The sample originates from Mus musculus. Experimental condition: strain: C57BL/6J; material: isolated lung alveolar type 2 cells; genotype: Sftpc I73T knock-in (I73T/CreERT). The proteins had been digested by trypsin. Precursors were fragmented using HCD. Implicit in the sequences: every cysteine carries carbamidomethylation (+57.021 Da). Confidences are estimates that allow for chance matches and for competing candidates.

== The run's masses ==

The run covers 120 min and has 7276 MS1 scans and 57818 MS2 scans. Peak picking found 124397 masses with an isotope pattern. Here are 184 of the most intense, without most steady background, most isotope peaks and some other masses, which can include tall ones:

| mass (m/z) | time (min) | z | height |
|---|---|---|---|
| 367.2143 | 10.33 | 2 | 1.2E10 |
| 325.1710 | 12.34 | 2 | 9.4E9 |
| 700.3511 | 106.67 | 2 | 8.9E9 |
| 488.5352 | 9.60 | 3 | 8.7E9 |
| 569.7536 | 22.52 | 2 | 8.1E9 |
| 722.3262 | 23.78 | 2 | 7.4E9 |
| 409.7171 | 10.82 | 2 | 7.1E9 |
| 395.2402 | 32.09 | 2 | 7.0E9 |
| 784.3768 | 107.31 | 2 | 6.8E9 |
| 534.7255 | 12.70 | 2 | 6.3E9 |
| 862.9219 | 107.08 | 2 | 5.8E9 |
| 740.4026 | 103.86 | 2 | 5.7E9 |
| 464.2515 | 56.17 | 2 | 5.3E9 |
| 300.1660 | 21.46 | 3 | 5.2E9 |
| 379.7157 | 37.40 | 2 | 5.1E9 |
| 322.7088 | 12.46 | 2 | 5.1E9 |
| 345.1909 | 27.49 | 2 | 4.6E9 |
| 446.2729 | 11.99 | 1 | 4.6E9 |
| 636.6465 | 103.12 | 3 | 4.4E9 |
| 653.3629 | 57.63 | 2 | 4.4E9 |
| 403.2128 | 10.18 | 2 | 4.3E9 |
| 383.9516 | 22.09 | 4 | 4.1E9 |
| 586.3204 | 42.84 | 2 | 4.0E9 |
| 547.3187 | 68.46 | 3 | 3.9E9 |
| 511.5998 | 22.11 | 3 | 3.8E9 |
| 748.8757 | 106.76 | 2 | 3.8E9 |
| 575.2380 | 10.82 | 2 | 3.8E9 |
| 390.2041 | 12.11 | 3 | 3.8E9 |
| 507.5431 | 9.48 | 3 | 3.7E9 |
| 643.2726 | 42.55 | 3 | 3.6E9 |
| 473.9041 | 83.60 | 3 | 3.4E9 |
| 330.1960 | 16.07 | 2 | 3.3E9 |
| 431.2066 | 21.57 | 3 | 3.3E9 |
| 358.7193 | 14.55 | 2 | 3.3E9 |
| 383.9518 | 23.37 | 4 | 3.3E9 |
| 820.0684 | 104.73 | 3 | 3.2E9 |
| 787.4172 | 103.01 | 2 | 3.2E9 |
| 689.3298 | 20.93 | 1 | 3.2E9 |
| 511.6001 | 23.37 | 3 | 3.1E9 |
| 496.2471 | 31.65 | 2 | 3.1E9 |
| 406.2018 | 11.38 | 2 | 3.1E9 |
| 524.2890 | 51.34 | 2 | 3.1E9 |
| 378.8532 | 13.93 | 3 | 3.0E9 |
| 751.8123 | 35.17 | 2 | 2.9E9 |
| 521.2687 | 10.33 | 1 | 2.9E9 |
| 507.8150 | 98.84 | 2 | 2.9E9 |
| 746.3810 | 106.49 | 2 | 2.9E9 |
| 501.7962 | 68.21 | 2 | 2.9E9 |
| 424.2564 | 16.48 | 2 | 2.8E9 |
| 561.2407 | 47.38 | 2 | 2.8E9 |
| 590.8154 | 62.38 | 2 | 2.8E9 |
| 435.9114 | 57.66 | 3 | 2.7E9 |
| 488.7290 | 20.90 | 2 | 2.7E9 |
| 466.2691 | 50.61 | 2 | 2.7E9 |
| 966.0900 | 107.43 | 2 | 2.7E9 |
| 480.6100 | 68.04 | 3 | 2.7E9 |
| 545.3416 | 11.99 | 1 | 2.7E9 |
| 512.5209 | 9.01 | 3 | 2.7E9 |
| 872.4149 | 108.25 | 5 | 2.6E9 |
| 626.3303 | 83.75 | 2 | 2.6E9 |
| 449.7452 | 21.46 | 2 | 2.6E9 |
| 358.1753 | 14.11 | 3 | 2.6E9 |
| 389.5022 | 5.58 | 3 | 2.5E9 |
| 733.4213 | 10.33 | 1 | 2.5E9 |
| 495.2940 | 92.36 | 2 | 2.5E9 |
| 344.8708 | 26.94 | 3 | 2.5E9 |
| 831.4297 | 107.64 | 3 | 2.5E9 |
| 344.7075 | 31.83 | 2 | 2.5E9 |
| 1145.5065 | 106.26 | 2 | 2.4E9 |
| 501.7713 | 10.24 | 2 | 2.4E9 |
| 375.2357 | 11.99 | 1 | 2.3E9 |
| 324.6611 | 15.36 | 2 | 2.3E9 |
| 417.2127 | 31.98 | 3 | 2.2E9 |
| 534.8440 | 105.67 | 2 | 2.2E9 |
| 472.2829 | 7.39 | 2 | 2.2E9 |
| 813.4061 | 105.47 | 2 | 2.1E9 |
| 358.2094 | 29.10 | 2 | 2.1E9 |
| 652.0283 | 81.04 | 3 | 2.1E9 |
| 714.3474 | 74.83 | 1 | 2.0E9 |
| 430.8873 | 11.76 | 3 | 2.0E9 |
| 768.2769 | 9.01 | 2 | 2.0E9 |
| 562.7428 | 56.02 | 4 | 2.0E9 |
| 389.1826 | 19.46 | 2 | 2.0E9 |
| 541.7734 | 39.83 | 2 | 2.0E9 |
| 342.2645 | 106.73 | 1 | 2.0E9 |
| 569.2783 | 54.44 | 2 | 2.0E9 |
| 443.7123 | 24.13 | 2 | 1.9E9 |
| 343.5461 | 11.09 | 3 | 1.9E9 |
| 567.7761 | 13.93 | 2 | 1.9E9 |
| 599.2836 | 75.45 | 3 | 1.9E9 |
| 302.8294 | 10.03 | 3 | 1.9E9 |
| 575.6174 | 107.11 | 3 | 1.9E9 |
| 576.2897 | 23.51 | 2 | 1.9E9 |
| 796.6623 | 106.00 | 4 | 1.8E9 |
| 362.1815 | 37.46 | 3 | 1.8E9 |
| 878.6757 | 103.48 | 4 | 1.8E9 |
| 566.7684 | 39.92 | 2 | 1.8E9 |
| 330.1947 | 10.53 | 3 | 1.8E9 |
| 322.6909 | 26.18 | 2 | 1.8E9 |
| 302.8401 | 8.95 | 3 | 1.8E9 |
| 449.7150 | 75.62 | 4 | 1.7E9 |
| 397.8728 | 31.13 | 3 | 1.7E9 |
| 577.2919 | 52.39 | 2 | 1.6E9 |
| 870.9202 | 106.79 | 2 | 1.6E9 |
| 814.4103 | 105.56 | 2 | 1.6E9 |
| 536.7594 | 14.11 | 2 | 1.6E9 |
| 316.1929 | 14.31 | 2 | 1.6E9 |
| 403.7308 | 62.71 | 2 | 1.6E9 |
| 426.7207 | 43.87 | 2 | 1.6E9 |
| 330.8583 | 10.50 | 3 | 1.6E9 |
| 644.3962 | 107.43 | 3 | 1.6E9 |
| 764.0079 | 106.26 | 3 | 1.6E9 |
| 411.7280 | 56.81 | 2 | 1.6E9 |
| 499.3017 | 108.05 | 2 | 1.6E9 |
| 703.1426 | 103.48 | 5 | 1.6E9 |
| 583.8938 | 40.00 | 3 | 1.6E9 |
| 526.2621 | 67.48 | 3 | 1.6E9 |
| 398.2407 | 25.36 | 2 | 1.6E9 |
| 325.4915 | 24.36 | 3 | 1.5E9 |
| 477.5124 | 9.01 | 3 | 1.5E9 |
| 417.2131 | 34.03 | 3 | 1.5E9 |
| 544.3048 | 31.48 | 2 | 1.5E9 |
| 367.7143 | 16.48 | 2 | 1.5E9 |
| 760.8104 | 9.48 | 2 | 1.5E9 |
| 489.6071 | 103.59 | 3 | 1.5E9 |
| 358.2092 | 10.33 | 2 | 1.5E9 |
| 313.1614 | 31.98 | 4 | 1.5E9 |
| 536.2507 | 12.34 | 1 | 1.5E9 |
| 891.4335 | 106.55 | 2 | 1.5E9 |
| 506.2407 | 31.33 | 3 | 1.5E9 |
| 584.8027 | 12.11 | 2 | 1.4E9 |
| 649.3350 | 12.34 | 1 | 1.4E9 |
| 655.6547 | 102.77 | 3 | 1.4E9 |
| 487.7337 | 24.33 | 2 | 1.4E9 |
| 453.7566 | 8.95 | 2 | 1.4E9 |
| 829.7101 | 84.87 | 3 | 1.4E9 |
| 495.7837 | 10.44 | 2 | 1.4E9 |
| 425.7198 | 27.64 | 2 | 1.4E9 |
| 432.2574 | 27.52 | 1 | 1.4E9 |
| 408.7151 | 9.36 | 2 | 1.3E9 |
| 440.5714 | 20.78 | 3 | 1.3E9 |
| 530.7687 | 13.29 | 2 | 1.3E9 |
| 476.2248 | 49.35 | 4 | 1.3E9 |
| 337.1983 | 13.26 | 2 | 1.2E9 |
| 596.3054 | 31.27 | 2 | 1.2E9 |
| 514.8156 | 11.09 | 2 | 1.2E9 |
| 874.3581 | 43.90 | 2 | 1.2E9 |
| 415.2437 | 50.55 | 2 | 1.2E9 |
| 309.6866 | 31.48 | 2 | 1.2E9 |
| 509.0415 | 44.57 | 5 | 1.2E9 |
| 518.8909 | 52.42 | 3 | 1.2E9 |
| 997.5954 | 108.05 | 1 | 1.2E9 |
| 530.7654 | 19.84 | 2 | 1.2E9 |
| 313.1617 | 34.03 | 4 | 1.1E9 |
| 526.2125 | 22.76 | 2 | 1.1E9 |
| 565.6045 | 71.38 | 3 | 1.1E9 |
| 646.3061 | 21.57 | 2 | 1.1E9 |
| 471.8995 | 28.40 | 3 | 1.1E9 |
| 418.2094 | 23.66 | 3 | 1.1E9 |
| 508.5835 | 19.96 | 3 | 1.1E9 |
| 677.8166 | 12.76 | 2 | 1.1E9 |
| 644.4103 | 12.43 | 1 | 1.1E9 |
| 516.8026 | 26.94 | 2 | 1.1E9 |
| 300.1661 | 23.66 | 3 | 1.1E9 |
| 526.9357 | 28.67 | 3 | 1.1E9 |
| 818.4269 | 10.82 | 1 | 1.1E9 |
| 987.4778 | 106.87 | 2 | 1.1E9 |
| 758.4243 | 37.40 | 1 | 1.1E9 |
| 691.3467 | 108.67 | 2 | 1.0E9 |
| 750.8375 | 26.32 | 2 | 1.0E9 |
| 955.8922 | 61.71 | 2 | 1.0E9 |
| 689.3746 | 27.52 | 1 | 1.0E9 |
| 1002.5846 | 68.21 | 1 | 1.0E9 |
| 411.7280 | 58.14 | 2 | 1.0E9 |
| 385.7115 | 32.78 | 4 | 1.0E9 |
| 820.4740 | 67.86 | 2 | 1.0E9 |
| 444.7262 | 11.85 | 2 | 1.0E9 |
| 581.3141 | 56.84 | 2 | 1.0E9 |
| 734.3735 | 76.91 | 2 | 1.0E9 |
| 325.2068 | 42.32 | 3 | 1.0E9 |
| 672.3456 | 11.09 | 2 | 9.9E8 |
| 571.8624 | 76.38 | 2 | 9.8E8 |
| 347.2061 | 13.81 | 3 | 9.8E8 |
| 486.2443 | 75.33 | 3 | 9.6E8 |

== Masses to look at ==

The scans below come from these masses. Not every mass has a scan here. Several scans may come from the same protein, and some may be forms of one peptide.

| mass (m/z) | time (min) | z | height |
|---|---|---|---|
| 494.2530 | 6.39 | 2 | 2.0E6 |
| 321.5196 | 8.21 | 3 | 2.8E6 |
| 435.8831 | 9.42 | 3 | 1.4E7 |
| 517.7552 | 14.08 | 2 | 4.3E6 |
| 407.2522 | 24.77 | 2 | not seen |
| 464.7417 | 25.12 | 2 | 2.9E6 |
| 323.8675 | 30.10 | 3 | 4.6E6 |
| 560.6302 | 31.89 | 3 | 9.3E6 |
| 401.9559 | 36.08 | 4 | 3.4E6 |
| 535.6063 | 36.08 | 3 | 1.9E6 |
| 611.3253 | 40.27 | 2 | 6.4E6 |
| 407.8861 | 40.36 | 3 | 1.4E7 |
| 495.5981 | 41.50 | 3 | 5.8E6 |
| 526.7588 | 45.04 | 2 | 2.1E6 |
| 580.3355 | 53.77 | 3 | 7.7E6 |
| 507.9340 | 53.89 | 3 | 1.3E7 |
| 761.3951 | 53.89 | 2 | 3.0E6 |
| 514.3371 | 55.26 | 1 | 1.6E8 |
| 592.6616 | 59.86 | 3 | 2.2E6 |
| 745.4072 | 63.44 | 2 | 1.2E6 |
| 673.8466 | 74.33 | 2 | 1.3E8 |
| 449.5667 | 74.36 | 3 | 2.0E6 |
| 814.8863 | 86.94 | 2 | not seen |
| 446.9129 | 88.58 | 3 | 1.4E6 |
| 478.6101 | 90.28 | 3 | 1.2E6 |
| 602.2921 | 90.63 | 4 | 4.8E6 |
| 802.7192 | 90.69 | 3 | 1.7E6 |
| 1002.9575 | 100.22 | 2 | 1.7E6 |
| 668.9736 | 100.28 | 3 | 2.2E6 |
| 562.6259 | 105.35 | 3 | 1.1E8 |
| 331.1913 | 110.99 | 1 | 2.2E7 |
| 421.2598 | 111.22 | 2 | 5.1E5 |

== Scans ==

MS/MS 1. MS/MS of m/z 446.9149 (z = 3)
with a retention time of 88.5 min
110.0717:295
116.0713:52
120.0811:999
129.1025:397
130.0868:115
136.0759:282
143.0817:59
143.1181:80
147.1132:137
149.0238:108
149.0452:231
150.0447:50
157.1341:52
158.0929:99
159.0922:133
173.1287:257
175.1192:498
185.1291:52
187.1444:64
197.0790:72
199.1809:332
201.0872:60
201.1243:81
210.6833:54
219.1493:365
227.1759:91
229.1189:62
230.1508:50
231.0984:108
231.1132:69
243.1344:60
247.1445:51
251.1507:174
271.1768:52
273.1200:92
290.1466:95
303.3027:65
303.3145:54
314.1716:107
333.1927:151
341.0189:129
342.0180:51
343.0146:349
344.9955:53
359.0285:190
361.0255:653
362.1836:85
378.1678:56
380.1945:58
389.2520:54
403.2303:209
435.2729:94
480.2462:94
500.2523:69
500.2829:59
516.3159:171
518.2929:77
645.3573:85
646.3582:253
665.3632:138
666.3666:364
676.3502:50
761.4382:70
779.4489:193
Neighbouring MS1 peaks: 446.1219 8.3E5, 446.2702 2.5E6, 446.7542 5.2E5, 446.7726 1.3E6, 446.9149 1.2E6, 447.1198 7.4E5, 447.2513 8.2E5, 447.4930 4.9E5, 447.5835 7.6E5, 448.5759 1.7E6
Putative IDs:
1. KTSYLTELIDR [99%]
Fragment assignments:
y1: 175.1192
y2: 290.1466
y3: 403.2303
y4: 516.3159
y5: 645.3573
b2: 230.1508
b3 2+: 159.0922
b4: 480.2462
y1-NH3: 158.0929
y2-NH3: 273.1200
imm Y: 136.0759

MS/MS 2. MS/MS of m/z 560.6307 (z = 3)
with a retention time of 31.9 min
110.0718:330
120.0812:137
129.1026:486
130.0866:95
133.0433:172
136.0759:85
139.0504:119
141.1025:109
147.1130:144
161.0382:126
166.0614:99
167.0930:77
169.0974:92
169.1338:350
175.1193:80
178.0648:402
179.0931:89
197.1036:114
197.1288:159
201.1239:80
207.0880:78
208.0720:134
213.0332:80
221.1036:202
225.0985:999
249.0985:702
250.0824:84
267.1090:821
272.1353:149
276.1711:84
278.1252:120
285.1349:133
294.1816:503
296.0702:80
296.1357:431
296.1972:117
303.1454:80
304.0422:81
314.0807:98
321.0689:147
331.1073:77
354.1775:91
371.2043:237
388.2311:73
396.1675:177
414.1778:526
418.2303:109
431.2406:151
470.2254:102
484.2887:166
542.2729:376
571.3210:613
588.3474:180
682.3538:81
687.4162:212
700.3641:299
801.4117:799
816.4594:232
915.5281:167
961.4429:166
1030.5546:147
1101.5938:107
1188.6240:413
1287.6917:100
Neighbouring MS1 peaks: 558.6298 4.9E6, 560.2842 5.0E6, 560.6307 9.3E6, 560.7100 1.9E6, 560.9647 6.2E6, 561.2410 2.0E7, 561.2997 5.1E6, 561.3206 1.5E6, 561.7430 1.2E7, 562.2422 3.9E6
Putative IDs:
1. SHAPVSADVELRPSSK [99%]
Fragment assignments:
y1: 147.1130
y4: 418.2303
y6: 687.4162
y7: 816.4594
y8: 915.5281
y9: 1030.5546
y10: 1101.5938
y11: 1188.6240
y12: 1287.6917
b2: 225.0985
b3: 296.1357
y1-H2O: 129.1026
y1-NH3: 130.0866
b2-H2O: 207.0880
b3-H2O: 278.1252
a2: 197.1036
int(PVSAD): 470.2254
imm H: 110.0718

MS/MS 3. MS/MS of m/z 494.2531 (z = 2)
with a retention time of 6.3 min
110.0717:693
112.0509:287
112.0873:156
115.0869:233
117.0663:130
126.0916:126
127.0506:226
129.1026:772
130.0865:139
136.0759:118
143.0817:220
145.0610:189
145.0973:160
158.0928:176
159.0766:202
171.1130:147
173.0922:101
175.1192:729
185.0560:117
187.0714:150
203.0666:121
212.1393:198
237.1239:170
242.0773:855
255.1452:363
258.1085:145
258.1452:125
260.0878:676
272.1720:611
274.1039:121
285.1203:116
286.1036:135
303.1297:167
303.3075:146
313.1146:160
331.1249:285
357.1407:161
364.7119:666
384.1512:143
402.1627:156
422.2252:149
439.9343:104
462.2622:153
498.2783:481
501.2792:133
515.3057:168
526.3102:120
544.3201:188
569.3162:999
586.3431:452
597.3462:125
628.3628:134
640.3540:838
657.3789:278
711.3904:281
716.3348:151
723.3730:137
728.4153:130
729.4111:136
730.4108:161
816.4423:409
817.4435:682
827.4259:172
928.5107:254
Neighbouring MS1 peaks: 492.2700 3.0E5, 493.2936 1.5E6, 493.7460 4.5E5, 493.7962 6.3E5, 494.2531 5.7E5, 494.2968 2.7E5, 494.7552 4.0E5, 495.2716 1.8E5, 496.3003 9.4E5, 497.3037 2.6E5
Putative IDs:
1. GSDAAASRPR [99%]
Fragment assignments:
y1: 175.1192
y2: 272.1720
y4: 515.3057
y5: 586.3431
y6: 657.3789
y7: 728.4153
y7 2+: 364.7119
y8 2+: 422.2252
b2: 145.0610
b3: 260.0878
b4: 331.1249
b5: 402.1627
b8: 716.3348
y1-NH3: 158.0928
y2-NH3: 255.1452
y4-NH3: 498.2783
y5-NH3: 569.3162
y6-NH3: 640.3540
y7-NH3: 711.3904
b2-H2O: 127.0506
b3-H2O: 242.0773
b4-H2O: 313.1146
b5-H2O: 384.1512
a2: 117.0663
a4: 303.1297
int(AA-CO): 115.0869
int(AA): 143.0817
int(AS): 159.0766
int(SD-H2O): 185.0560
int(DA): 187.0714
int(SD): 203.0666
int(DAA): 258.1085
int(SDA): 274.1039
imm R-NH3: 112.0873

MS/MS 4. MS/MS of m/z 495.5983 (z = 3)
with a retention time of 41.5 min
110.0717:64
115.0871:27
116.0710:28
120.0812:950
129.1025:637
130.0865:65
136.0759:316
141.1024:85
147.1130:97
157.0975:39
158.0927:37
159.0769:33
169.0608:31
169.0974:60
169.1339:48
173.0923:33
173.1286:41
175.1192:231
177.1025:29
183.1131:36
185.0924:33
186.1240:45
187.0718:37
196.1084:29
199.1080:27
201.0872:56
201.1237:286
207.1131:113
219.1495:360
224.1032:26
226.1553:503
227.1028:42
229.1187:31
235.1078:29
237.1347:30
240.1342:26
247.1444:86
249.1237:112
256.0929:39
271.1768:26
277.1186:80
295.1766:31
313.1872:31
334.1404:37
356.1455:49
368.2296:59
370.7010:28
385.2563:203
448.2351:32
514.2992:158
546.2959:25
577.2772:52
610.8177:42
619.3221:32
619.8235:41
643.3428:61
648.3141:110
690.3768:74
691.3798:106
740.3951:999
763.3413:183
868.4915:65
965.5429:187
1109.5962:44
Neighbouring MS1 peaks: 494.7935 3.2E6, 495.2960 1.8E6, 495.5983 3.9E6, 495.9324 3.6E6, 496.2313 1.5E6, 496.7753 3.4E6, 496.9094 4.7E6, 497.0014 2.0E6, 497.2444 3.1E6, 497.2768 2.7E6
Putative IDs:
1. VFEGSPKPEEPLR [99%]
Fragment assignments:
y1: 175.1192
y3: 385.2563
y4: 514.2992
y5: 643.3428
y6: 740.3951
y6 2+: 370.7010
y7: 868.4915
y8: 965.5429
y10: 1109.5962
y11 2+: 619.8235
b2: 247.1444
y1-NH3: 158.0927
y2-NH3: 271.1768
y3-NH3: 368.2296
y10-H2O 2+: 546.2959
y11-H2O 2+: 610.8177
a2: 219.1495
int(SP-CO): 157.0975
int(EG-CO): 159.0769
int(EG-H2O): 169.0608
int(SP): 185.0924
int(EG): 187.0718
int(PE-CO): 199.1080
int(PK): 226.1553
int(PE): 227.1028
int(FE-CO): 249.1237
int(FE): 277.1186
int(SPK-H2O): 295.1766
int(SPK): 313.1872
int(FEG): 334.1404
int(PEE): 356.1455
imm F: 120.0812

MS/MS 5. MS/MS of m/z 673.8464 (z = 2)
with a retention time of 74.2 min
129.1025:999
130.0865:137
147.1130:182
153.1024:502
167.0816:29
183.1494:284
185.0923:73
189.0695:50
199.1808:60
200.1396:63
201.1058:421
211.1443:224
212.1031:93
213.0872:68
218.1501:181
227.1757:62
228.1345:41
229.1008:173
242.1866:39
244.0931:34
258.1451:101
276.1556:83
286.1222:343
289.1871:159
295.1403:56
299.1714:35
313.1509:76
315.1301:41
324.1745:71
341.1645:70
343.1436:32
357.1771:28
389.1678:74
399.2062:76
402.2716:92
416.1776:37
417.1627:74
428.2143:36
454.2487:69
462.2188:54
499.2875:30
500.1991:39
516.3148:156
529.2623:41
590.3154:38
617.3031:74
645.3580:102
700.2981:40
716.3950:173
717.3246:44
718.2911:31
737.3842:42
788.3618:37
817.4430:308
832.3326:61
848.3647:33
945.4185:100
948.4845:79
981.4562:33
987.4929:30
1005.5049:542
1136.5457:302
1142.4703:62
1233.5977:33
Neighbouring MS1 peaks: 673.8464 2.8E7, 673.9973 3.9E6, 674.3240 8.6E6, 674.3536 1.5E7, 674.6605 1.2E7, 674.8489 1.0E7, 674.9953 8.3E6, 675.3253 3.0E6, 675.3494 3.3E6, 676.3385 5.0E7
Putative IDs:
1. LPMGMTAENLAAK [99%]
Fragment assignments:
y1: 147.1130
y2: 218.1501
y3: 289.1871
y4: 402.2716
y5: 516.3148
y6: 645.3580
y7: 716.3950
y8: 817.4430
y9: 948.4845
y10: 1005.5049
y11: 1136.5457
y12: 1233.5977
y12 2+: 617.3031
b2: 211.1443
b4: 399.2062
b9: 945.4185
y1-H2O: 129.1025
y1-NH3: 130.0865
y2-H2O: 200.1396
y5-NH3: 499.2875
y10-H2O: 987.4929
b3-H2O: 324.1745
a2: 183.1494
int(MG): 189.0695
int(PM-CO): 201.1058
int(NL): 228.1345
int(PM): 229.1008
int(EN): 244.0931
int(PMG): 286.1222
int(NLA): 299.1714
int(AEN): 315.1301
int(ENL): 357.1771
int(TAEN): 416.1776
int(PMGM): 417.1627
int(AENL): 428.2143

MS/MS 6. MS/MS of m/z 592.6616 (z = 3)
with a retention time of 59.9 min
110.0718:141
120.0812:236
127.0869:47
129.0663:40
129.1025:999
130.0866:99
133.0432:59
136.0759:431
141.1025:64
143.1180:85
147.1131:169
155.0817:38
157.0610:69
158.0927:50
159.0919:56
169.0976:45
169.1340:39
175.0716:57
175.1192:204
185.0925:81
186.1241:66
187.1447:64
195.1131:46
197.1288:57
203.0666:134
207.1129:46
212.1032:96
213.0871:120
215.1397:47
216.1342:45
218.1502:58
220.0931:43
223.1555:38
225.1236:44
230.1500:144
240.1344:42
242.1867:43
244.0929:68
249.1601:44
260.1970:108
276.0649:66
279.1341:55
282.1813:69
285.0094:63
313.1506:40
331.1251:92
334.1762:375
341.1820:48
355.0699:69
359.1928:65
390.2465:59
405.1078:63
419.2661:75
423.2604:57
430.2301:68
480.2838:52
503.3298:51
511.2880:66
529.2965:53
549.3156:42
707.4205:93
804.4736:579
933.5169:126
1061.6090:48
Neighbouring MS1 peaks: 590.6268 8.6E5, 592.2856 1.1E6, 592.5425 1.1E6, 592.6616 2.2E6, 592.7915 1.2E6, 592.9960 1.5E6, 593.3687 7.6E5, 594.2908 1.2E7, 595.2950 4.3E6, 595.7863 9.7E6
Putative IDs:
1. SDQLGITKEPGFISKR [99%]
Fragment assignments:
y1: 175.1192
y3: 390.2465
y4: 503.3298
y6: 707.4205
y7: 804.4736
y8: 933.5169
y9: 1061.6090
b2: 203.0666
b3: 331.1251
y1-NH3: 158.0927
a2: 175.0716
int(TKE-H2O): 341.1820
int(TKE): 359.1928
imm F: 120.0812

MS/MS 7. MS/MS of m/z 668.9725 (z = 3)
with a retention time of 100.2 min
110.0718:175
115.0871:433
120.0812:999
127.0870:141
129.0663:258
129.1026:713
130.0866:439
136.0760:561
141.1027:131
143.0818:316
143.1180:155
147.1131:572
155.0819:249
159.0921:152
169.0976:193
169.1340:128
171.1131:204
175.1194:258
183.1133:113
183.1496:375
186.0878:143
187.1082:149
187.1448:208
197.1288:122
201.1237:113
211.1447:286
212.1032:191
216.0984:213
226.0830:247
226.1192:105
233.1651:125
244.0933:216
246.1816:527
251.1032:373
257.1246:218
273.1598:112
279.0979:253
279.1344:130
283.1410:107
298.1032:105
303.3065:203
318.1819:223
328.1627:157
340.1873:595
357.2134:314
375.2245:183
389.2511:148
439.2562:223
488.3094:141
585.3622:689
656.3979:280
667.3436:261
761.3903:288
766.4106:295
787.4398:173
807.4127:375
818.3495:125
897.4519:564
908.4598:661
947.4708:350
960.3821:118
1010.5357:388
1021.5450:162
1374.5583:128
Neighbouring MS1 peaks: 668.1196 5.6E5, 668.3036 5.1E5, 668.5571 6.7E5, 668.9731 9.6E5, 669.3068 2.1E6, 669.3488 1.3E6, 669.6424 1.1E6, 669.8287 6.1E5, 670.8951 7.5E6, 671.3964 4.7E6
Putative IDs:
1. AANEAGYFNEEMAPIEVK, carrying a sodium ion in place of a proton (+21.982 Da) at an undetermined site [90%]
Fragment assignments:
y1: 147.1131
y2: 246.1816
y3: 375.2245
y4: 488.3094
y5: 585.3622
y6: 656.3979
y7: 787.4398
b2: 143.0818
b3: 257.1246
b9: 960.3821
y1-H2O: 129.1026
y1-NH3: 130.0866
y3-H2O: 357.2134
a2: 115.0871
int(PIE): 340.1873
int(PIEV): 439.2562
imm F: 120.0812
imm Y: 136.0760

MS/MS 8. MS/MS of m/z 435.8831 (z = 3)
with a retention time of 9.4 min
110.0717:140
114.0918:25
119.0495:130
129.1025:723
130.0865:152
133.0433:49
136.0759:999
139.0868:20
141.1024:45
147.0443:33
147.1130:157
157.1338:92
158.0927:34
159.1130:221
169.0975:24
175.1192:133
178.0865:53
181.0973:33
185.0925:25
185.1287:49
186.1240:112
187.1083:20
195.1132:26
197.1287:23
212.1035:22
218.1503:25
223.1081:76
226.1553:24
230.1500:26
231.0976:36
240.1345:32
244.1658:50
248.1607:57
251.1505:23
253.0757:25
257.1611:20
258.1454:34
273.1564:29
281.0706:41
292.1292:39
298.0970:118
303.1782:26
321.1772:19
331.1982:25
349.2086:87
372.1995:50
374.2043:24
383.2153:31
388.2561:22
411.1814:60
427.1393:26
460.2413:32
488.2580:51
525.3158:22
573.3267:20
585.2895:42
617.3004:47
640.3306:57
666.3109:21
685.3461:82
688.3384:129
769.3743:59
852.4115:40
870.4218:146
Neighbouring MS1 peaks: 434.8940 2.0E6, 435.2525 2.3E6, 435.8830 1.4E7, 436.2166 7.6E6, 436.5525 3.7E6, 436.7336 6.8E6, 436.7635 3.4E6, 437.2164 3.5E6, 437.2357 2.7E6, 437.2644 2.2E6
Putative IDs:
1. YSGKTEYQTTK [99%]
Fragment assignments:
y1: 147.1130
y2: 248.1607
y3: 349.2086
y5: 640.3306
y6: 769.3743
y7: 870.4218
b6: 666.3109
y1-H2O: 129.1025
y1-NH3: 130.0865
y2-H2O: 230.1500
y3-H2O: 331.1982
y4-NH3: 460.2413
y7-H2O: 852.4115
a2: 223.1081
int(SGK): 273.1564
int(SGKT): 374.2043
imm Y: 136.0759

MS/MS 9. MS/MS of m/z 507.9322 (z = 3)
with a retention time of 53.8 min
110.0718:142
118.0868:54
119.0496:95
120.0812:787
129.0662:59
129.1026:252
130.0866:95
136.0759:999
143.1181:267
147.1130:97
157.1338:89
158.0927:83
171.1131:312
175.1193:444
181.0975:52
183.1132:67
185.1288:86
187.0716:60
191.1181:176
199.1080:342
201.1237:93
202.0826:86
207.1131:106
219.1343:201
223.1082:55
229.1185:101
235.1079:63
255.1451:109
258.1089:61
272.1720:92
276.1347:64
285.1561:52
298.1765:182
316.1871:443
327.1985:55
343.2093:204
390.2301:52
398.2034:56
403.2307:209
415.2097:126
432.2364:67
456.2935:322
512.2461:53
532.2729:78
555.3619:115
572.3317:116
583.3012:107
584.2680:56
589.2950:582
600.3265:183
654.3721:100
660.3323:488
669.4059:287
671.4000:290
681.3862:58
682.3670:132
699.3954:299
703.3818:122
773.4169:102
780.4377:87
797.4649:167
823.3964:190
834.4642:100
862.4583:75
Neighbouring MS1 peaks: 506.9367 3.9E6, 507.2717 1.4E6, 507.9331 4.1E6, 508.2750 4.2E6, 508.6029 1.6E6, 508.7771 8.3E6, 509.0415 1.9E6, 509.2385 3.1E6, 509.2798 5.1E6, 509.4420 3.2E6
Putative IDs:
1. QFRPAVYAGEVER [99%]
Fragment assignments:
y1: 175.1193
y3: 403.2307
y4: 532.2729
y5: 589.2950
y6: 660.3323
y7: 823.3964
b2: 276.1347
b3: 432.2364
b5: 600.3265
b6: 699.3954
b7: 862.4583
y1-NH3: 158.0927
b3-NH3: 415.2097
b5-NH3: 583.3012
b6-H2O: 681.3862
b6-NH3: 682.3670
a5: 572.3317
a6: 671.4000
a7: 834.4642
int(AG): 129.0662
int(AV-CO): 143.1181
int(AV): 171.1131
int(GE): 187.0716
int(EV-CO): 201.1237
int(YA-CO): 207.1131
int(EV): 229.1185
int(YA): 235.1079
int(AGE): 258.1089
imm F: 120.0812
imm Y: 136.0759

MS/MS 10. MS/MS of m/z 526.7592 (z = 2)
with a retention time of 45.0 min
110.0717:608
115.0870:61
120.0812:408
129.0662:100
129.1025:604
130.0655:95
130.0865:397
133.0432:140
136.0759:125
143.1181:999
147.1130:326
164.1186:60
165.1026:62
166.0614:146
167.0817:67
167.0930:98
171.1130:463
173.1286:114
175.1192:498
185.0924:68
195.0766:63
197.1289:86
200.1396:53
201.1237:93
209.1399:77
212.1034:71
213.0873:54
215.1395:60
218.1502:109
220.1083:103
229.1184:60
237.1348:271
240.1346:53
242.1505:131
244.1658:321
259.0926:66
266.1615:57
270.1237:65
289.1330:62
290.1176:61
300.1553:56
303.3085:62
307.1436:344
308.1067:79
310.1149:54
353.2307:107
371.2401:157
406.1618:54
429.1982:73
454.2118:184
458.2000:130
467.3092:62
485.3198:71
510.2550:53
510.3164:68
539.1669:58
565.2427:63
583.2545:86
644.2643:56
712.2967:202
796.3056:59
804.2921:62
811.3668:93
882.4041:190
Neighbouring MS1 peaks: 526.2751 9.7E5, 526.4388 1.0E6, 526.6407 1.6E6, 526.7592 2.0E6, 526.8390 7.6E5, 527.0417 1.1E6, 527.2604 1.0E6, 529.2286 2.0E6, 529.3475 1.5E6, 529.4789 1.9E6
Putative IDs:
1. AVAVEEFCK [99%]
Fragment assignments:
y1: 147.1130
y2: 307.1436
y3: 454.2118
y4: 583.2545
y5: 712.2967
y6: 811.3668
y7: 882.4041
b2: 171.1130
b3: 242.1505
y1-H2O: 129.1025
y1-NH3: 130.0865
y2-H2O: 289.1330
y2-NH3: 290.1176
y4-H2O: 565.2427
a2: 143.1181
int(VE-CO): 201.1237
int(VE): 229.1184
int(EE): 259.0926
int(AVE): 300.1553
int(FC): 308.1067
int(EEF): 406.1618
int(AVEE): 429.1982
imm F: 120.0812
imm C(cam): 133.0432

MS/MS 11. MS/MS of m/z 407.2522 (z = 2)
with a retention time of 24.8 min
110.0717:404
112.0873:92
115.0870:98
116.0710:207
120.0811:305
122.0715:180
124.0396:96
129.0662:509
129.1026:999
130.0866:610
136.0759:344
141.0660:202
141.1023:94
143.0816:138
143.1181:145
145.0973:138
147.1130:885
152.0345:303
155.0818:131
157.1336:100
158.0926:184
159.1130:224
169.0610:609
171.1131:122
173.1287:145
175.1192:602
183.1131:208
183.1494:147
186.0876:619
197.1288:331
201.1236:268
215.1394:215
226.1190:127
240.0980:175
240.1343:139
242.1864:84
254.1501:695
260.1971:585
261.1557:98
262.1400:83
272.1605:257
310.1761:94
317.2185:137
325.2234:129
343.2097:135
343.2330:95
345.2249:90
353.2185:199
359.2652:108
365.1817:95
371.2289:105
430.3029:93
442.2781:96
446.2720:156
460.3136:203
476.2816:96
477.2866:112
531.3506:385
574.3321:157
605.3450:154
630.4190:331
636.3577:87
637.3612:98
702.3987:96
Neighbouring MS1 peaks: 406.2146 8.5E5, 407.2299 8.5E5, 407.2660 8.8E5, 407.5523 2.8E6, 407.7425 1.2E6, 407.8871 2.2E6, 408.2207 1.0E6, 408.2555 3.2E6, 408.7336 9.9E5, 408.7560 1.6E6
Putative IDs: none found

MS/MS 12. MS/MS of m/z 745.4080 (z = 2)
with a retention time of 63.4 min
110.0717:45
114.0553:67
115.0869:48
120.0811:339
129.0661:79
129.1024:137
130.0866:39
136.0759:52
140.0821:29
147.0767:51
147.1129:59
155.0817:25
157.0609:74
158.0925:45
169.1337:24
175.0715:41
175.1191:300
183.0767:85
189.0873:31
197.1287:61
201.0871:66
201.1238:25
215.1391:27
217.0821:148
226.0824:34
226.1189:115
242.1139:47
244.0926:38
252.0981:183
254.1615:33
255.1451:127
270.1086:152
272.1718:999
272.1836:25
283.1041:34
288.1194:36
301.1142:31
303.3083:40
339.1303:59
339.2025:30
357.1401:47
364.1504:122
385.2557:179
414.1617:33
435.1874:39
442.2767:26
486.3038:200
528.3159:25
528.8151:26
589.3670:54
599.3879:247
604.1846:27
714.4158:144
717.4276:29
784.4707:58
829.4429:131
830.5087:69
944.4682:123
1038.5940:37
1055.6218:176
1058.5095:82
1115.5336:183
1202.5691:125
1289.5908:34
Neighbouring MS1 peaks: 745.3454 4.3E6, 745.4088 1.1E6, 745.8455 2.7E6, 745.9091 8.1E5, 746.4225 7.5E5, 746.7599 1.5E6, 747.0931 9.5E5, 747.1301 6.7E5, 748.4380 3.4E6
Putative IDs:
1. TDFAPQLQSLNKK [99%]
Fragment assignments:
y1: 147.1129
y5: 589.3670
y6: 717.4276
y7: 830.5087
y9: 1055.6218
y9 2+: 528.3159
b2: 217.0821
b3: 364.1504
b4: 435.1874
y1-H2O: 129.1024
y1-NH3: 130.0866
y9-NH3: 1038.5940
a2: 189.0873
imm F: 120.0811
y9 2+ isotope: 528.8151

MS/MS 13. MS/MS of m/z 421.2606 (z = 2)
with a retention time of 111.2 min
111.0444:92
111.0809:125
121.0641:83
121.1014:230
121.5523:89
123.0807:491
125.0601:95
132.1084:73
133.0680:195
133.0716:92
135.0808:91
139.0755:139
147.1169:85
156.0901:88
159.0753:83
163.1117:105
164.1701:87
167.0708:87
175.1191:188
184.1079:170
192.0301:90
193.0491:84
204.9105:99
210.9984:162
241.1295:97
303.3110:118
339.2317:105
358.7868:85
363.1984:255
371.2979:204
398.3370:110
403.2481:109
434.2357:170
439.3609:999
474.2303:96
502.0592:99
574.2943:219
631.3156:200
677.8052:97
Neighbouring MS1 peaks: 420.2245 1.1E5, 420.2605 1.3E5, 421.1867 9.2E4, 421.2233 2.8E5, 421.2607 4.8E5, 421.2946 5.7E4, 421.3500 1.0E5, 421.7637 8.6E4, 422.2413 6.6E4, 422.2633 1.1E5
Putative IDs: no reliable match

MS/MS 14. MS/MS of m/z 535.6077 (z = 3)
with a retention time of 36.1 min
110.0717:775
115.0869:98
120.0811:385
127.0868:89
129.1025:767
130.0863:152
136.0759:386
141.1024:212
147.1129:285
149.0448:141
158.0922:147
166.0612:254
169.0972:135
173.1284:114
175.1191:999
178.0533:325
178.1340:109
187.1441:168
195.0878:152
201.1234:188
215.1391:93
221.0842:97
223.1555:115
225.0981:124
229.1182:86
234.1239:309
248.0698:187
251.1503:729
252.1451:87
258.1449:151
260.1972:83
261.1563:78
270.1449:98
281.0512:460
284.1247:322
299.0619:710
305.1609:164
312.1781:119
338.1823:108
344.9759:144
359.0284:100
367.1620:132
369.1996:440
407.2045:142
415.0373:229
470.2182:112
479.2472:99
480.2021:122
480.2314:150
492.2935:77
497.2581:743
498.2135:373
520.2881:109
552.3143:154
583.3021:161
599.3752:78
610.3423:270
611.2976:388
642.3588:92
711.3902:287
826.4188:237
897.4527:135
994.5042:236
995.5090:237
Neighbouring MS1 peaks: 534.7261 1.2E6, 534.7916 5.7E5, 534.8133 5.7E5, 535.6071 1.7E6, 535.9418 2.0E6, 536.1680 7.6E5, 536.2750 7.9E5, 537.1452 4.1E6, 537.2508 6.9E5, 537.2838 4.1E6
Putative IDs:
1. LHSCLPADTLQGHR [99%]
Fragment assignments:
y1: 175.1191
y2: 312.1781
y3: 369.1996
y4: 497.2581
y5: 610.3423
y6: 711.3902
y7: 826.4188
y8: 897.4527
y9: 994.5042
b2: 251.1503
b3: 338.1823
b4: 498.2135
b5: 611.2976
y1-NH3: 158.0922
y4-H2O: 479.2472
y4-NH3: 480.2314
b4-H2O: 480.2021
a2: 223.1555
a4: 470.2182
a5: 583.3021
int(PA-CO): 141.1024
int(PA): 169.0972
int(TL-CO): 187.1441
int(GH): 195.0878
int(TL): 215.1391
int(HS): 225.0981
int(SC): 248.0698
int(PAD): 284.1247
imm H: 110.0717
y9 isotope: 995.5090

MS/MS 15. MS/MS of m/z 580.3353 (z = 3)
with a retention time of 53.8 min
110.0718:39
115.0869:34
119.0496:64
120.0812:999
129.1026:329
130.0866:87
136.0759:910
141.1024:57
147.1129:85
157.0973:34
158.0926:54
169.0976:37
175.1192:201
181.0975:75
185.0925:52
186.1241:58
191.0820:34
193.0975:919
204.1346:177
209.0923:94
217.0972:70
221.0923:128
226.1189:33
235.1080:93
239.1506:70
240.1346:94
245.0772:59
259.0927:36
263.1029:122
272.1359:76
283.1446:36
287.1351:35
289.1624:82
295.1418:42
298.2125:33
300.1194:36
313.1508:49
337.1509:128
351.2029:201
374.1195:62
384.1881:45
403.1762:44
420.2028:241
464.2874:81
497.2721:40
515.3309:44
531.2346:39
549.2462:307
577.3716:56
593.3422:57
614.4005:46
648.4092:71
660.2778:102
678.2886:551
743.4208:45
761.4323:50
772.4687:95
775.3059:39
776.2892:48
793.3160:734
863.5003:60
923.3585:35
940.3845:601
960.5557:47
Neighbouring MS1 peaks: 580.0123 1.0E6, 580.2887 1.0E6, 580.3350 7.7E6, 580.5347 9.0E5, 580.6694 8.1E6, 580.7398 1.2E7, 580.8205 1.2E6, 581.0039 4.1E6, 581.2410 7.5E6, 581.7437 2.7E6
Putative IDs:
1. EPQKKPAPSQALLFGK [99%]
Fragment assignments:
y1: 147.1129
y2: 204.1346
y3: 351.2029
y4: 464.2874
y5: 577.3716
y6: 648.4092
y8: 863.5003
y9: 960.5557
y1-H2O: 129.1026
y1-NH3: 130.0866
y2-H2O: 186.1241
b2-H2O: 209.0923
b3-H2O: 337.1509
b5-H2O: 593.3422
b7-H2O: 761.4323
int(SQA): 287.1351
int(PSQ-H2O): 295.1418
int(ALL): 298.2125
int(PSQ): 313.1508
int(APSQ): 384.1881
int(PSQAL): 497.2721
imm F: 120.0812
Looks chimeric with: GYFDEEMNR/2 at m/z 580.74, with y1 175.1192, b2 221.0923, y2 289.1624, y3 420.2028, y4 549.2462, y5 678.2886, y6 793.3160, y7 940.3845

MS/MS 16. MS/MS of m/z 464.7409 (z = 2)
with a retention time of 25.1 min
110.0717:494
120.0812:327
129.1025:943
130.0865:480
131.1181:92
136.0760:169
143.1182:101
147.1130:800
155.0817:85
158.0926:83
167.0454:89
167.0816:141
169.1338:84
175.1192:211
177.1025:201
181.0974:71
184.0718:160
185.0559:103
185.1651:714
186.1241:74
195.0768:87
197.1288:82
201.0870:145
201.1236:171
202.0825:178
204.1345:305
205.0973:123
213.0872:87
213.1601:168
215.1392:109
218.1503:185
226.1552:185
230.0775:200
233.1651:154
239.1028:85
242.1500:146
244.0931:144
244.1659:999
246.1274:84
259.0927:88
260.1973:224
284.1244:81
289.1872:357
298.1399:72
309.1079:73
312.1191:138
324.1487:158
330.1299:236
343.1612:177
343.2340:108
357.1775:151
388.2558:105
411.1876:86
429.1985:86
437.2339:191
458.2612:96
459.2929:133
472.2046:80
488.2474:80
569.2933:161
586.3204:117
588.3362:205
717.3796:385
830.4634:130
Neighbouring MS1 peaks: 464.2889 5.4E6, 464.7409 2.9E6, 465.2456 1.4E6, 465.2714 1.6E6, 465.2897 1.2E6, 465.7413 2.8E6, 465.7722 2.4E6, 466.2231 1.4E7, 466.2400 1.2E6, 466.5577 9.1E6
Putative IDs:
1. NDLQDVPK [99%]
Fragment assignments:
y1: 147.1130
y2: 244.1659
y3: 343.2340
y4: 458.2612
y5: 586.3204
b2: 230.0775
b3: 343.1612
y1-H2O: 129.1025
y1-NH3: 130.0865
y2-H2O: 226.1552
y5-NH3: 569.2933
a2: 202.0825
int(DLQ): 357.1775
int(DLQD): 472.2046
Looks chimeric with: VLEEAVAAK/2 at m/z 465.27, with b2 213.1601, y2 218.1503, y3 289.1872, y4 388.2558, y5 459.2929, y6 588.3362, y7 717.3796, y8 830.4634

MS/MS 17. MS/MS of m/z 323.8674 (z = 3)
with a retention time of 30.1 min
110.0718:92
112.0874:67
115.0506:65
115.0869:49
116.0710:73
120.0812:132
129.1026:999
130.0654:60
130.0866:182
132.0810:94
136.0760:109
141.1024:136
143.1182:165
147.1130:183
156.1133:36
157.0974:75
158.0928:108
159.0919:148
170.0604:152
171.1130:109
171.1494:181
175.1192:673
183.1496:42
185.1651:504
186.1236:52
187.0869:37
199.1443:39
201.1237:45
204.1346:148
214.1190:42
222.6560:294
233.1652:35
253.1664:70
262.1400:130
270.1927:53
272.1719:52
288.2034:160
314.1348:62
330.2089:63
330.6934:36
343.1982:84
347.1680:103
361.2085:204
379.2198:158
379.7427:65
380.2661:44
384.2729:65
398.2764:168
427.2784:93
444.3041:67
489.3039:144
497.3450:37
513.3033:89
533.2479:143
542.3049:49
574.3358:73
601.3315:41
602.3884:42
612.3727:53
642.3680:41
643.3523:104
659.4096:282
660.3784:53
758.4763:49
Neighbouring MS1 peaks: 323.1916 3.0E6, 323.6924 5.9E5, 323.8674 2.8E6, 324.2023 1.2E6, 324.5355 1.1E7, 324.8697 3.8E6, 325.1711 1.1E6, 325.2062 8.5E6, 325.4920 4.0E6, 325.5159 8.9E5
Putative IDs:
1. LVPTDLRR [98%]
Fragment assignments:
y1: 175.1192
y3: 444.3041
y3 2+: 222.6560
y5: 660.3784
y5 2+: 330.6934
y6 2+: 379.2198
y1-NH3: 158.0928
y3-NH3: 427.2784
y4-NH3: 542.3049
y5-H2O: 642.3680
y5-NH3: 643.3523
a2: 185.1651
int(PTD): 314.1348
imm R-NH3: 112.0874
Looks chimeric with: GGVVGIKVDK/3 at m/z 324.54, with b2 115.0506, y1 147.1130, b3 214.1190, y2 262.1400, y3 361.2085, y4 489.3039, y5 602.3884, y6 659.4096, y7 758.4763

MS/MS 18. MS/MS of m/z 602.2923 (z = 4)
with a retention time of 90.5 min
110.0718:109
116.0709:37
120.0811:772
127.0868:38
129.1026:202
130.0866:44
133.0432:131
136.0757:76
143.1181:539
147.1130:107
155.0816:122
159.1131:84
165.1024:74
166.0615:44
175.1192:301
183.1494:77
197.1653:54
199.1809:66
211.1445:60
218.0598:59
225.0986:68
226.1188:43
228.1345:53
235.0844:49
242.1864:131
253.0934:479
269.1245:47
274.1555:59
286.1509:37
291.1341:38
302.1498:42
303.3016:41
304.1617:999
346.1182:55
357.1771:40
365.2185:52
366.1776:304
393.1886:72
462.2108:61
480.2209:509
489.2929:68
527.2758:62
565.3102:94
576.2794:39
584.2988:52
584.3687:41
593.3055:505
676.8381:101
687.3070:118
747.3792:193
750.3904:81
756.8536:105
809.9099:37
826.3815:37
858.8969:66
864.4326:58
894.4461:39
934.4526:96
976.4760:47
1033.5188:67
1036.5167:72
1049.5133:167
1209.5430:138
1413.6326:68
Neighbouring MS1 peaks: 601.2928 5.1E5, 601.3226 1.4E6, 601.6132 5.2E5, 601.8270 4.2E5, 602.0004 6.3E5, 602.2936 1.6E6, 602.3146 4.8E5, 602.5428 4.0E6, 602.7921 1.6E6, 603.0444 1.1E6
Putative IDs:
1. DHINLPGFCGQNPLRGPNDER [99%]
Fragment assignments:
y1: 175.1192
y2: 304.1617
y6: 687.3070
y9 2+: 527.2758
y10 2+: 584.2988
y12 2+: 676.8381
y13 2+: 756.8536
y15 2+: 858.8969
b2: 253.0934
b3: 366.1776
b4: 480.2209
b5: 593.3055
b7: 747.3792
b8: 894.4461
y2-H2O: 286.1509
y7-NH3: 826.3815
y9-NH3: 1036.5167
b2-H2O: 235.0844
b4-H2O: 462.2108
b5-NH3: 576.2794
a2: 225.0986
a5: 565.3102
int(PG-CO): 127.0868
int(PG): 155.0816
int(LP-CO): 183.1494
int(LP): 211.1445
int(CG): 218.0598
int(IN): 228.1345
int(GPN): 269.1245
int(PGF): 302.1498
int(CGQ): 346.1182
imm H: 110.0718
imm F: 120.0811
imm C(cam): 133.0432

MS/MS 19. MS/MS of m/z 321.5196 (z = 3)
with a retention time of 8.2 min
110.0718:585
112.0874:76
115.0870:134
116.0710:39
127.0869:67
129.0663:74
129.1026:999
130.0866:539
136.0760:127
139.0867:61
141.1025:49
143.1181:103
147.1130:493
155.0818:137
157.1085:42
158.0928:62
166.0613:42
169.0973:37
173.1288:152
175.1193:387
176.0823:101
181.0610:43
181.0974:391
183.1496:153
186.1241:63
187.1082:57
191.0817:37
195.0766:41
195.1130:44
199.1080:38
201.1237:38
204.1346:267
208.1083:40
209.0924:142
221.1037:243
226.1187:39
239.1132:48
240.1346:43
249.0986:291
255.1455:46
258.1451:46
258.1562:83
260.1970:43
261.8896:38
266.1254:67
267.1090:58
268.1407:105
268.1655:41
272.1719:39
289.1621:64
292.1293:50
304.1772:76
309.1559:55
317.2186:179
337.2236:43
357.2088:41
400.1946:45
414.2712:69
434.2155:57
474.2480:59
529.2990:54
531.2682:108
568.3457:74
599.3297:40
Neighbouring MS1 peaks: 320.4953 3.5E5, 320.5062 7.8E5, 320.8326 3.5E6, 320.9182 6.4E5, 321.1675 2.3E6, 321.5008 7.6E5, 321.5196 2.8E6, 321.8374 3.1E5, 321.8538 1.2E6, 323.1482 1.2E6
Putative IDs:
1. EHKPGPIGK [99%]
Fragment assignments:
y1: 147.1130
y2: 204.1346
y3: 317.2186
y4: 414.2712
y6: 568.3457
b2: 267.1090
y1-H2O: 129.1026
y1-NH3: 130.0866
y2-H2O: 186.1241
y2-NH3: 187.1082
b2-H2O: 249.0986
b4-H2O: 474.2480
b5-H2O: 531.2682
a2: 239.1132
int(GPI): 268.1655
imm H: 110.0718

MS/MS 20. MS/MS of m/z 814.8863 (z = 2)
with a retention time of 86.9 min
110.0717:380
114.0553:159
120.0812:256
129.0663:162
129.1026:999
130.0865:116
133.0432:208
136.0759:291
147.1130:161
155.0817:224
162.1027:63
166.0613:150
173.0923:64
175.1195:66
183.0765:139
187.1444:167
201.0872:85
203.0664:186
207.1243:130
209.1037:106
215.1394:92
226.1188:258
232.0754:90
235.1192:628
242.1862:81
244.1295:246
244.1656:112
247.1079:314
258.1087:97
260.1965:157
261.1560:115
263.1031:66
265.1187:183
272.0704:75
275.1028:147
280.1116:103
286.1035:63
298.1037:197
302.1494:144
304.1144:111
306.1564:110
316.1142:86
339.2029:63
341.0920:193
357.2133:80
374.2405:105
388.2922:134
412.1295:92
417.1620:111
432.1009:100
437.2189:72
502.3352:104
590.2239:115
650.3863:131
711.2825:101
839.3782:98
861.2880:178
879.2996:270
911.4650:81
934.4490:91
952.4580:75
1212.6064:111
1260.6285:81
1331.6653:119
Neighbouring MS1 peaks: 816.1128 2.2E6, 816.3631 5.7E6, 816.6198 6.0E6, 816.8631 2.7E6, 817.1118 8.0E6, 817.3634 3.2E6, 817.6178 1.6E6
Putative IDs:
1. [+42.0106]-ASDTPGFYMDKLNK [99%]
Fragment assignments:
y1: 147.1130
y2: 261.1560
y3: 374.2405
y4: 502.3352
y7: 911.4650
y10: 1212.6064
b1: 114.0553
b2: 201.0872
b3: 316.1142
b4: 417.1620
y1-H2O: 129.1026
y1-NH3: 130.0865
y2-NH3: 244.1295
y3-NH3: 357.2133
b2-H2O: 183.0765
b3-H2O: 298.1037
a2: 173.0923
int(SDT-H2O): 286.1035
int(PGF): 302.1494
int(SDT): 304.1144
int(PGFYMD): 711.2825
imm F: 120.0812
imm Y: 136.0759

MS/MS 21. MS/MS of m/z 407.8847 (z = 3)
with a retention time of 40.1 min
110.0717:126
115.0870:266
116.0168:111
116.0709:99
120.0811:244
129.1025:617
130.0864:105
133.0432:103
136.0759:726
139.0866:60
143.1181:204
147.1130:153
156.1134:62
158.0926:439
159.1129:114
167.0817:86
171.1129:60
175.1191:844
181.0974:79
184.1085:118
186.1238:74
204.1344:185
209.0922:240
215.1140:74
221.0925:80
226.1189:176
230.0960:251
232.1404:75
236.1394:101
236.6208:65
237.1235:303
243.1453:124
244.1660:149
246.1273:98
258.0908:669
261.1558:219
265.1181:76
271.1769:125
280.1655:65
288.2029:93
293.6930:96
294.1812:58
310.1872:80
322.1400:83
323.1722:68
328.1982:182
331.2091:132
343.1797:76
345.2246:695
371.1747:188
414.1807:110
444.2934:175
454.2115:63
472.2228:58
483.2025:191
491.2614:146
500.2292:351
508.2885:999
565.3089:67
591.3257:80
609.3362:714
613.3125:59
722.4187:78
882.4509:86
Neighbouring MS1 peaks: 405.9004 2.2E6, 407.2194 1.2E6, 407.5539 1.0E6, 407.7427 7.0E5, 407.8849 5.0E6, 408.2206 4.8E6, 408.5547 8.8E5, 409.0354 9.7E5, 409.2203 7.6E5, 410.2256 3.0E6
Putative IDs:
1. NKPCITYGLR [99%]
Fragment assignments:
y1: 175.1191
y2: 288.2029
y3: 345.2246
y4: 508.2885
y5: 609.3362
y6: 722.4187
y7: 882.4509
b2: 243.1453
b4: 500.2292
b5: 613.3125
y1-NH3: 158.0926
y2-NH3: 271.1769
y3-NH3: 328.1982
y4-NH3: 491.2614
y5-H2O: 591.3257
b2-NH3: 226.1189
b3-NH3: 323.1722
b4-NH3: 483.2025
int(GL-CO): 143.1181
int(GL): 171.1129
int(YG): 221.0925
int(PC-CO): 230.0960
int(TY-CO): 237.1235
int(PC): 258.0908
int(TY): 265.1181
int(TYG): 322.1400
int(PCI): 371.1747
int(PCIT): 472.2228
imm C(cam): 133.0432
imm Y: 136.0759

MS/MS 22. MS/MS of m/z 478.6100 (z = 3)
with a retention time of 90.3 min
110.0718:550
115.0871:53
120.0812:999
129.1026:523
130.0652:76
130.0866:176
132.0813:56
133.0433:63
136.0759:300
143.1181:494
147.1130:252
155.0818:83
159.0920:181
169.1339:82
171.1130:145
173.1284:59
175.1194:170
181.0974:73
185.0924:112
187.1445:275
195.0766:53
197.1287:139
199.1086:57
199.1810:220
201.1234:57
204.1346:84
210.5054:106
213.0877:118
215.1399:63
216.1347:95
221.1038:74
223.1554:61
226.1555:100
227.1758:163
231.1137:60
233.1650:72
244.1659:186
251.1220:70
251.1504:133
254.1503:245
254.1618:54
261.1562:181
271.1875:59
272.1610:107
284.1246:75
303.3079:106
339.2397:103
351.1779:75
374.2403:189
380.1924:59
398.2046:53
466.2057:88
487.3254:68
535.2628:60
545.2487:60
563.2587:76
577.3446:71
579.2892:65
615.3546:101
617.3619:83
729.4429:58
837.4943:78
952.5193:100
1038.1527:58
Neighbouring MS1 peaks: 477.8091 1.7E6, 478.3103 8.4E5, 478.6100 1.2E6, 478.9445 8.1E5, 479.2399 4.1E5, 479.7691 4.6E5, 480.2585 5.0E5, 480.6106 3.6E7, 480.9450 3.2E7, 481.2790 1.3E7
Putative IDs:
1. GLTIPDGGVHIIGGK [99%]
Fragment assignments:
y1: 147.1130
y2: 204.1346
y3: 261.1562
y4: 374.2403
y5: 487.3254
y5 2+: 244.1659
y9: 837.4943
y10: 952.5193
b2: 171.1130
b3: 272.1610
y1-H2O: 129.1026
y1-NH3: 130.0866
b3-H2O: 254.1503
a2: 143.1181
int(GGVH): 351.1779
int(PDGGVH): 563.2587
imm H: 110.0718

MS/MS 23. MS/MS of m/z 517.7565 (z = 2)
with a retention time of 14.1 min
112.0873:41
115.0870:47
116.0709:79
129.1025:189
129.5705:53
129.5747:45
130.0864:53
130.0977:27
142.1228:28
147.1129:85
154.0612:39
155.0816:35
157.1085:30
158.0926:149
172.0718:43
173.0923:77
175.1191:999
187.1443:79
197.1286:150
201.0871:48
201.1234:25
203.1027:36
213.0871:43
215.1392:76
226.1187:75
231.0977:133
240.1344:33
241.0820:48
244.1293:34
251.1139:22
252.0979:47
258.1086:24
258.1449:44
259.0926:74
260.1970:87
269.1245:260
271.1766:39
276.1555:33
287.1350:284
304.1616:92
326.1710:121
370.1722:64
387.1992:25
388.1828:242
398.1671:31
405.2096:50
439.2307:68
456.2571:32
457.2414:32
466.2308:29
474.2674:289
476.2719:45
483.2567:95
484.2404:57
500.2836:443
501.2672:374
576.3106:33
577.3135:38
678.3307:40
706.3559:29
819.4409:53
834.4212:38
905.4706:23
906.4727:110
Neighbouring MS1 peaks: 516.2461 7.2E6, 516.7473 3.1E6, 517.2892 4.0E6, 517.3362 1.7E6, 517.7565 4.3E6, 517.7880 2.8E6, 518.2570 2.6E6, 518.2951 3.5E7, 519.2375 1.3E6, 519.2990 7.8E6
Putative IDs:
1. AEGVSDTVEK [90%]
Fragment assignments:
y1: 147.1129
y2: 276.1555
y4: 476.2719
y6: 678.3307
y8: 834.4212
b2: 201.0871
b3: 258.1086
y1-H2O: 129.1025
y1-NH3: 130.0864
y2-H2O: 258.1449
a2: 173.0923

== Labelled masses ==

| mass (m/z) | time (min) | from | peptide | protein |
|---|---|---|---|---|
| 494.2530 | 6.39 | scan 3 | GSDAAASRPR | Rpl6 |
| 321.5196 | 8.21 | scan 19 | EHKPGPIGK | Prrc2c |
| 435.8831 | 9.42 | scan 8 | YSGKTEYQTTK | Epb41l5 |
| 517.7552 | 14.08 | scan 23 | AEGVSDTVEK | Mdm1 |
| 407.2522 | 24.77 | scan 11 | unknown | - |
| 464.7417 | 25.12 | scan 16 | NDLQDVPK | Spart |
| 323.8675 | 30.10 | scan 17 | LVPTDLRR | Nudt14 |
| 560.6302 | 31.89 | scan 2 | SHAPVSADVELRPSSK | Mdm1 |
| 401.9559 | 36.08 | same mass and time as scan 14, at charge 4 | LHSCLPADTLQGHR | Hip1r (or a close relative) |
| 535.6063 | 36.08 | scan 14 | LHSCLPADTLQGHR | Hip1r (or a close relative) |
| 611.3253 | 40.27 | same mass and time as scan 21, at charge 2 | NKPCITYGLR | Cndp2 |
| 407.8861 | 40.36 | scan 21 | NKPCITYGLR | Cndp2 |
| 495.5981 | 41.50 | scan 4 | VFEGSPKPEEPLR | Nceh1 |
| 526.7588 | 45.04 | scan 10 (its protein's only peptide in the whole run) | AVAVEEFCK | Abhd10 (rests on one peptide) |
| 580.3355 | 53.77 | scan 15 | EPQKKPAPSQALLFGK | Bcat2 |
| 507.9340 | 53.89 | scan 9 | QFRPAVYAGEVER | Nudt14 |
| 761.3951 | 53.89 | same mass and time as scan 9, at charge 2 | QFRPAVYAGEVER | Nudt14 |
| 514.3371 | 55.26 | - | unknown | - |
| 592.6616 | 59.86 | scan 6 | SDQLGITKEPGFISKR | Mdm1 |
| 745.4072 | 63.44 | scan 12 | TDFAPQLQSLNKK | Bphl |
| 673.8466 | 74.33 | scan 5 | LPMGMTAENLAAK | Acaa2 |
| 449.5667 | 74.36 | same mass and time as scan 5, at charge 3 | LPMGMTAENLAAK | Acaa2 |
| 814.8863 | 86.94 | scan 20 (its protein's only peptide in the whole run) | [+42.0106]-ASDTPGFYMDKLNK | Eif2ak2 (rests on one peptide) |
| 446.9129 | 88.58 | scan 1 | KTSYLTELIDR | Stk24 (or a close relative) |
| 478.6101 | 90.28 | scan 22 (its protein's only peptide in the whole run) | GLTIPDGGVHIIGGK | Rbm12b1 (or a close relative) (rests on one peptide) |
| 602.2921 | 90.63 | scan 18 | DHINLPGFCGQNPLRGPNDER | Pnp |
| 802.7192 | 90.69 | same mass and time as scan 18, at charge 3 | DHINLPGFCGQNPLRGPNDER | Pnp |
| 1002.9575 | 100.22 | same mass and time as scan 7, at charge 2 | AANEAGYFNEEMAPIEVK with a sodium ion in place of a proton (+21.982 Da); the site is not settled | Acaa2 |
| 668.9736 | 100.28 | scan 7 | AANEAGYFNEEMAPIEVK and a sodium ion in place of a proton (+21.982 Da), position not fixed by the fragments | Acaa2 |
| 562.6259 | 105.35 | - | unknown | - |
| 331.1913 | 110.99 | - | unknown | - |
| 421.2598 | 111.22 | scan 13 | unknown | - |

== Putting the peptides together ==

- Scans 2, 6 and 23: 3 peptides of Nuclear protein MDM1 (Mdm1, Q9D067). These scans cover residues 41-56, 129-138 and 145-160 of its 708 residues.
- Scans 5 and 7: 2 peptides of 3-ketoacyl-CoA thiolase, mitochondrial (Acaa2, Q8BWT1). These scans cover residues 159-171 and 192-209 of its 397 residues.
- Scans 9 and 17: 2 peptides of Uridine diphosphate glucose pyrophosphatase NUDT14 (Nudt14, Q9D142). These scans cover residues 60-72 and 131-138 of its 222 residues.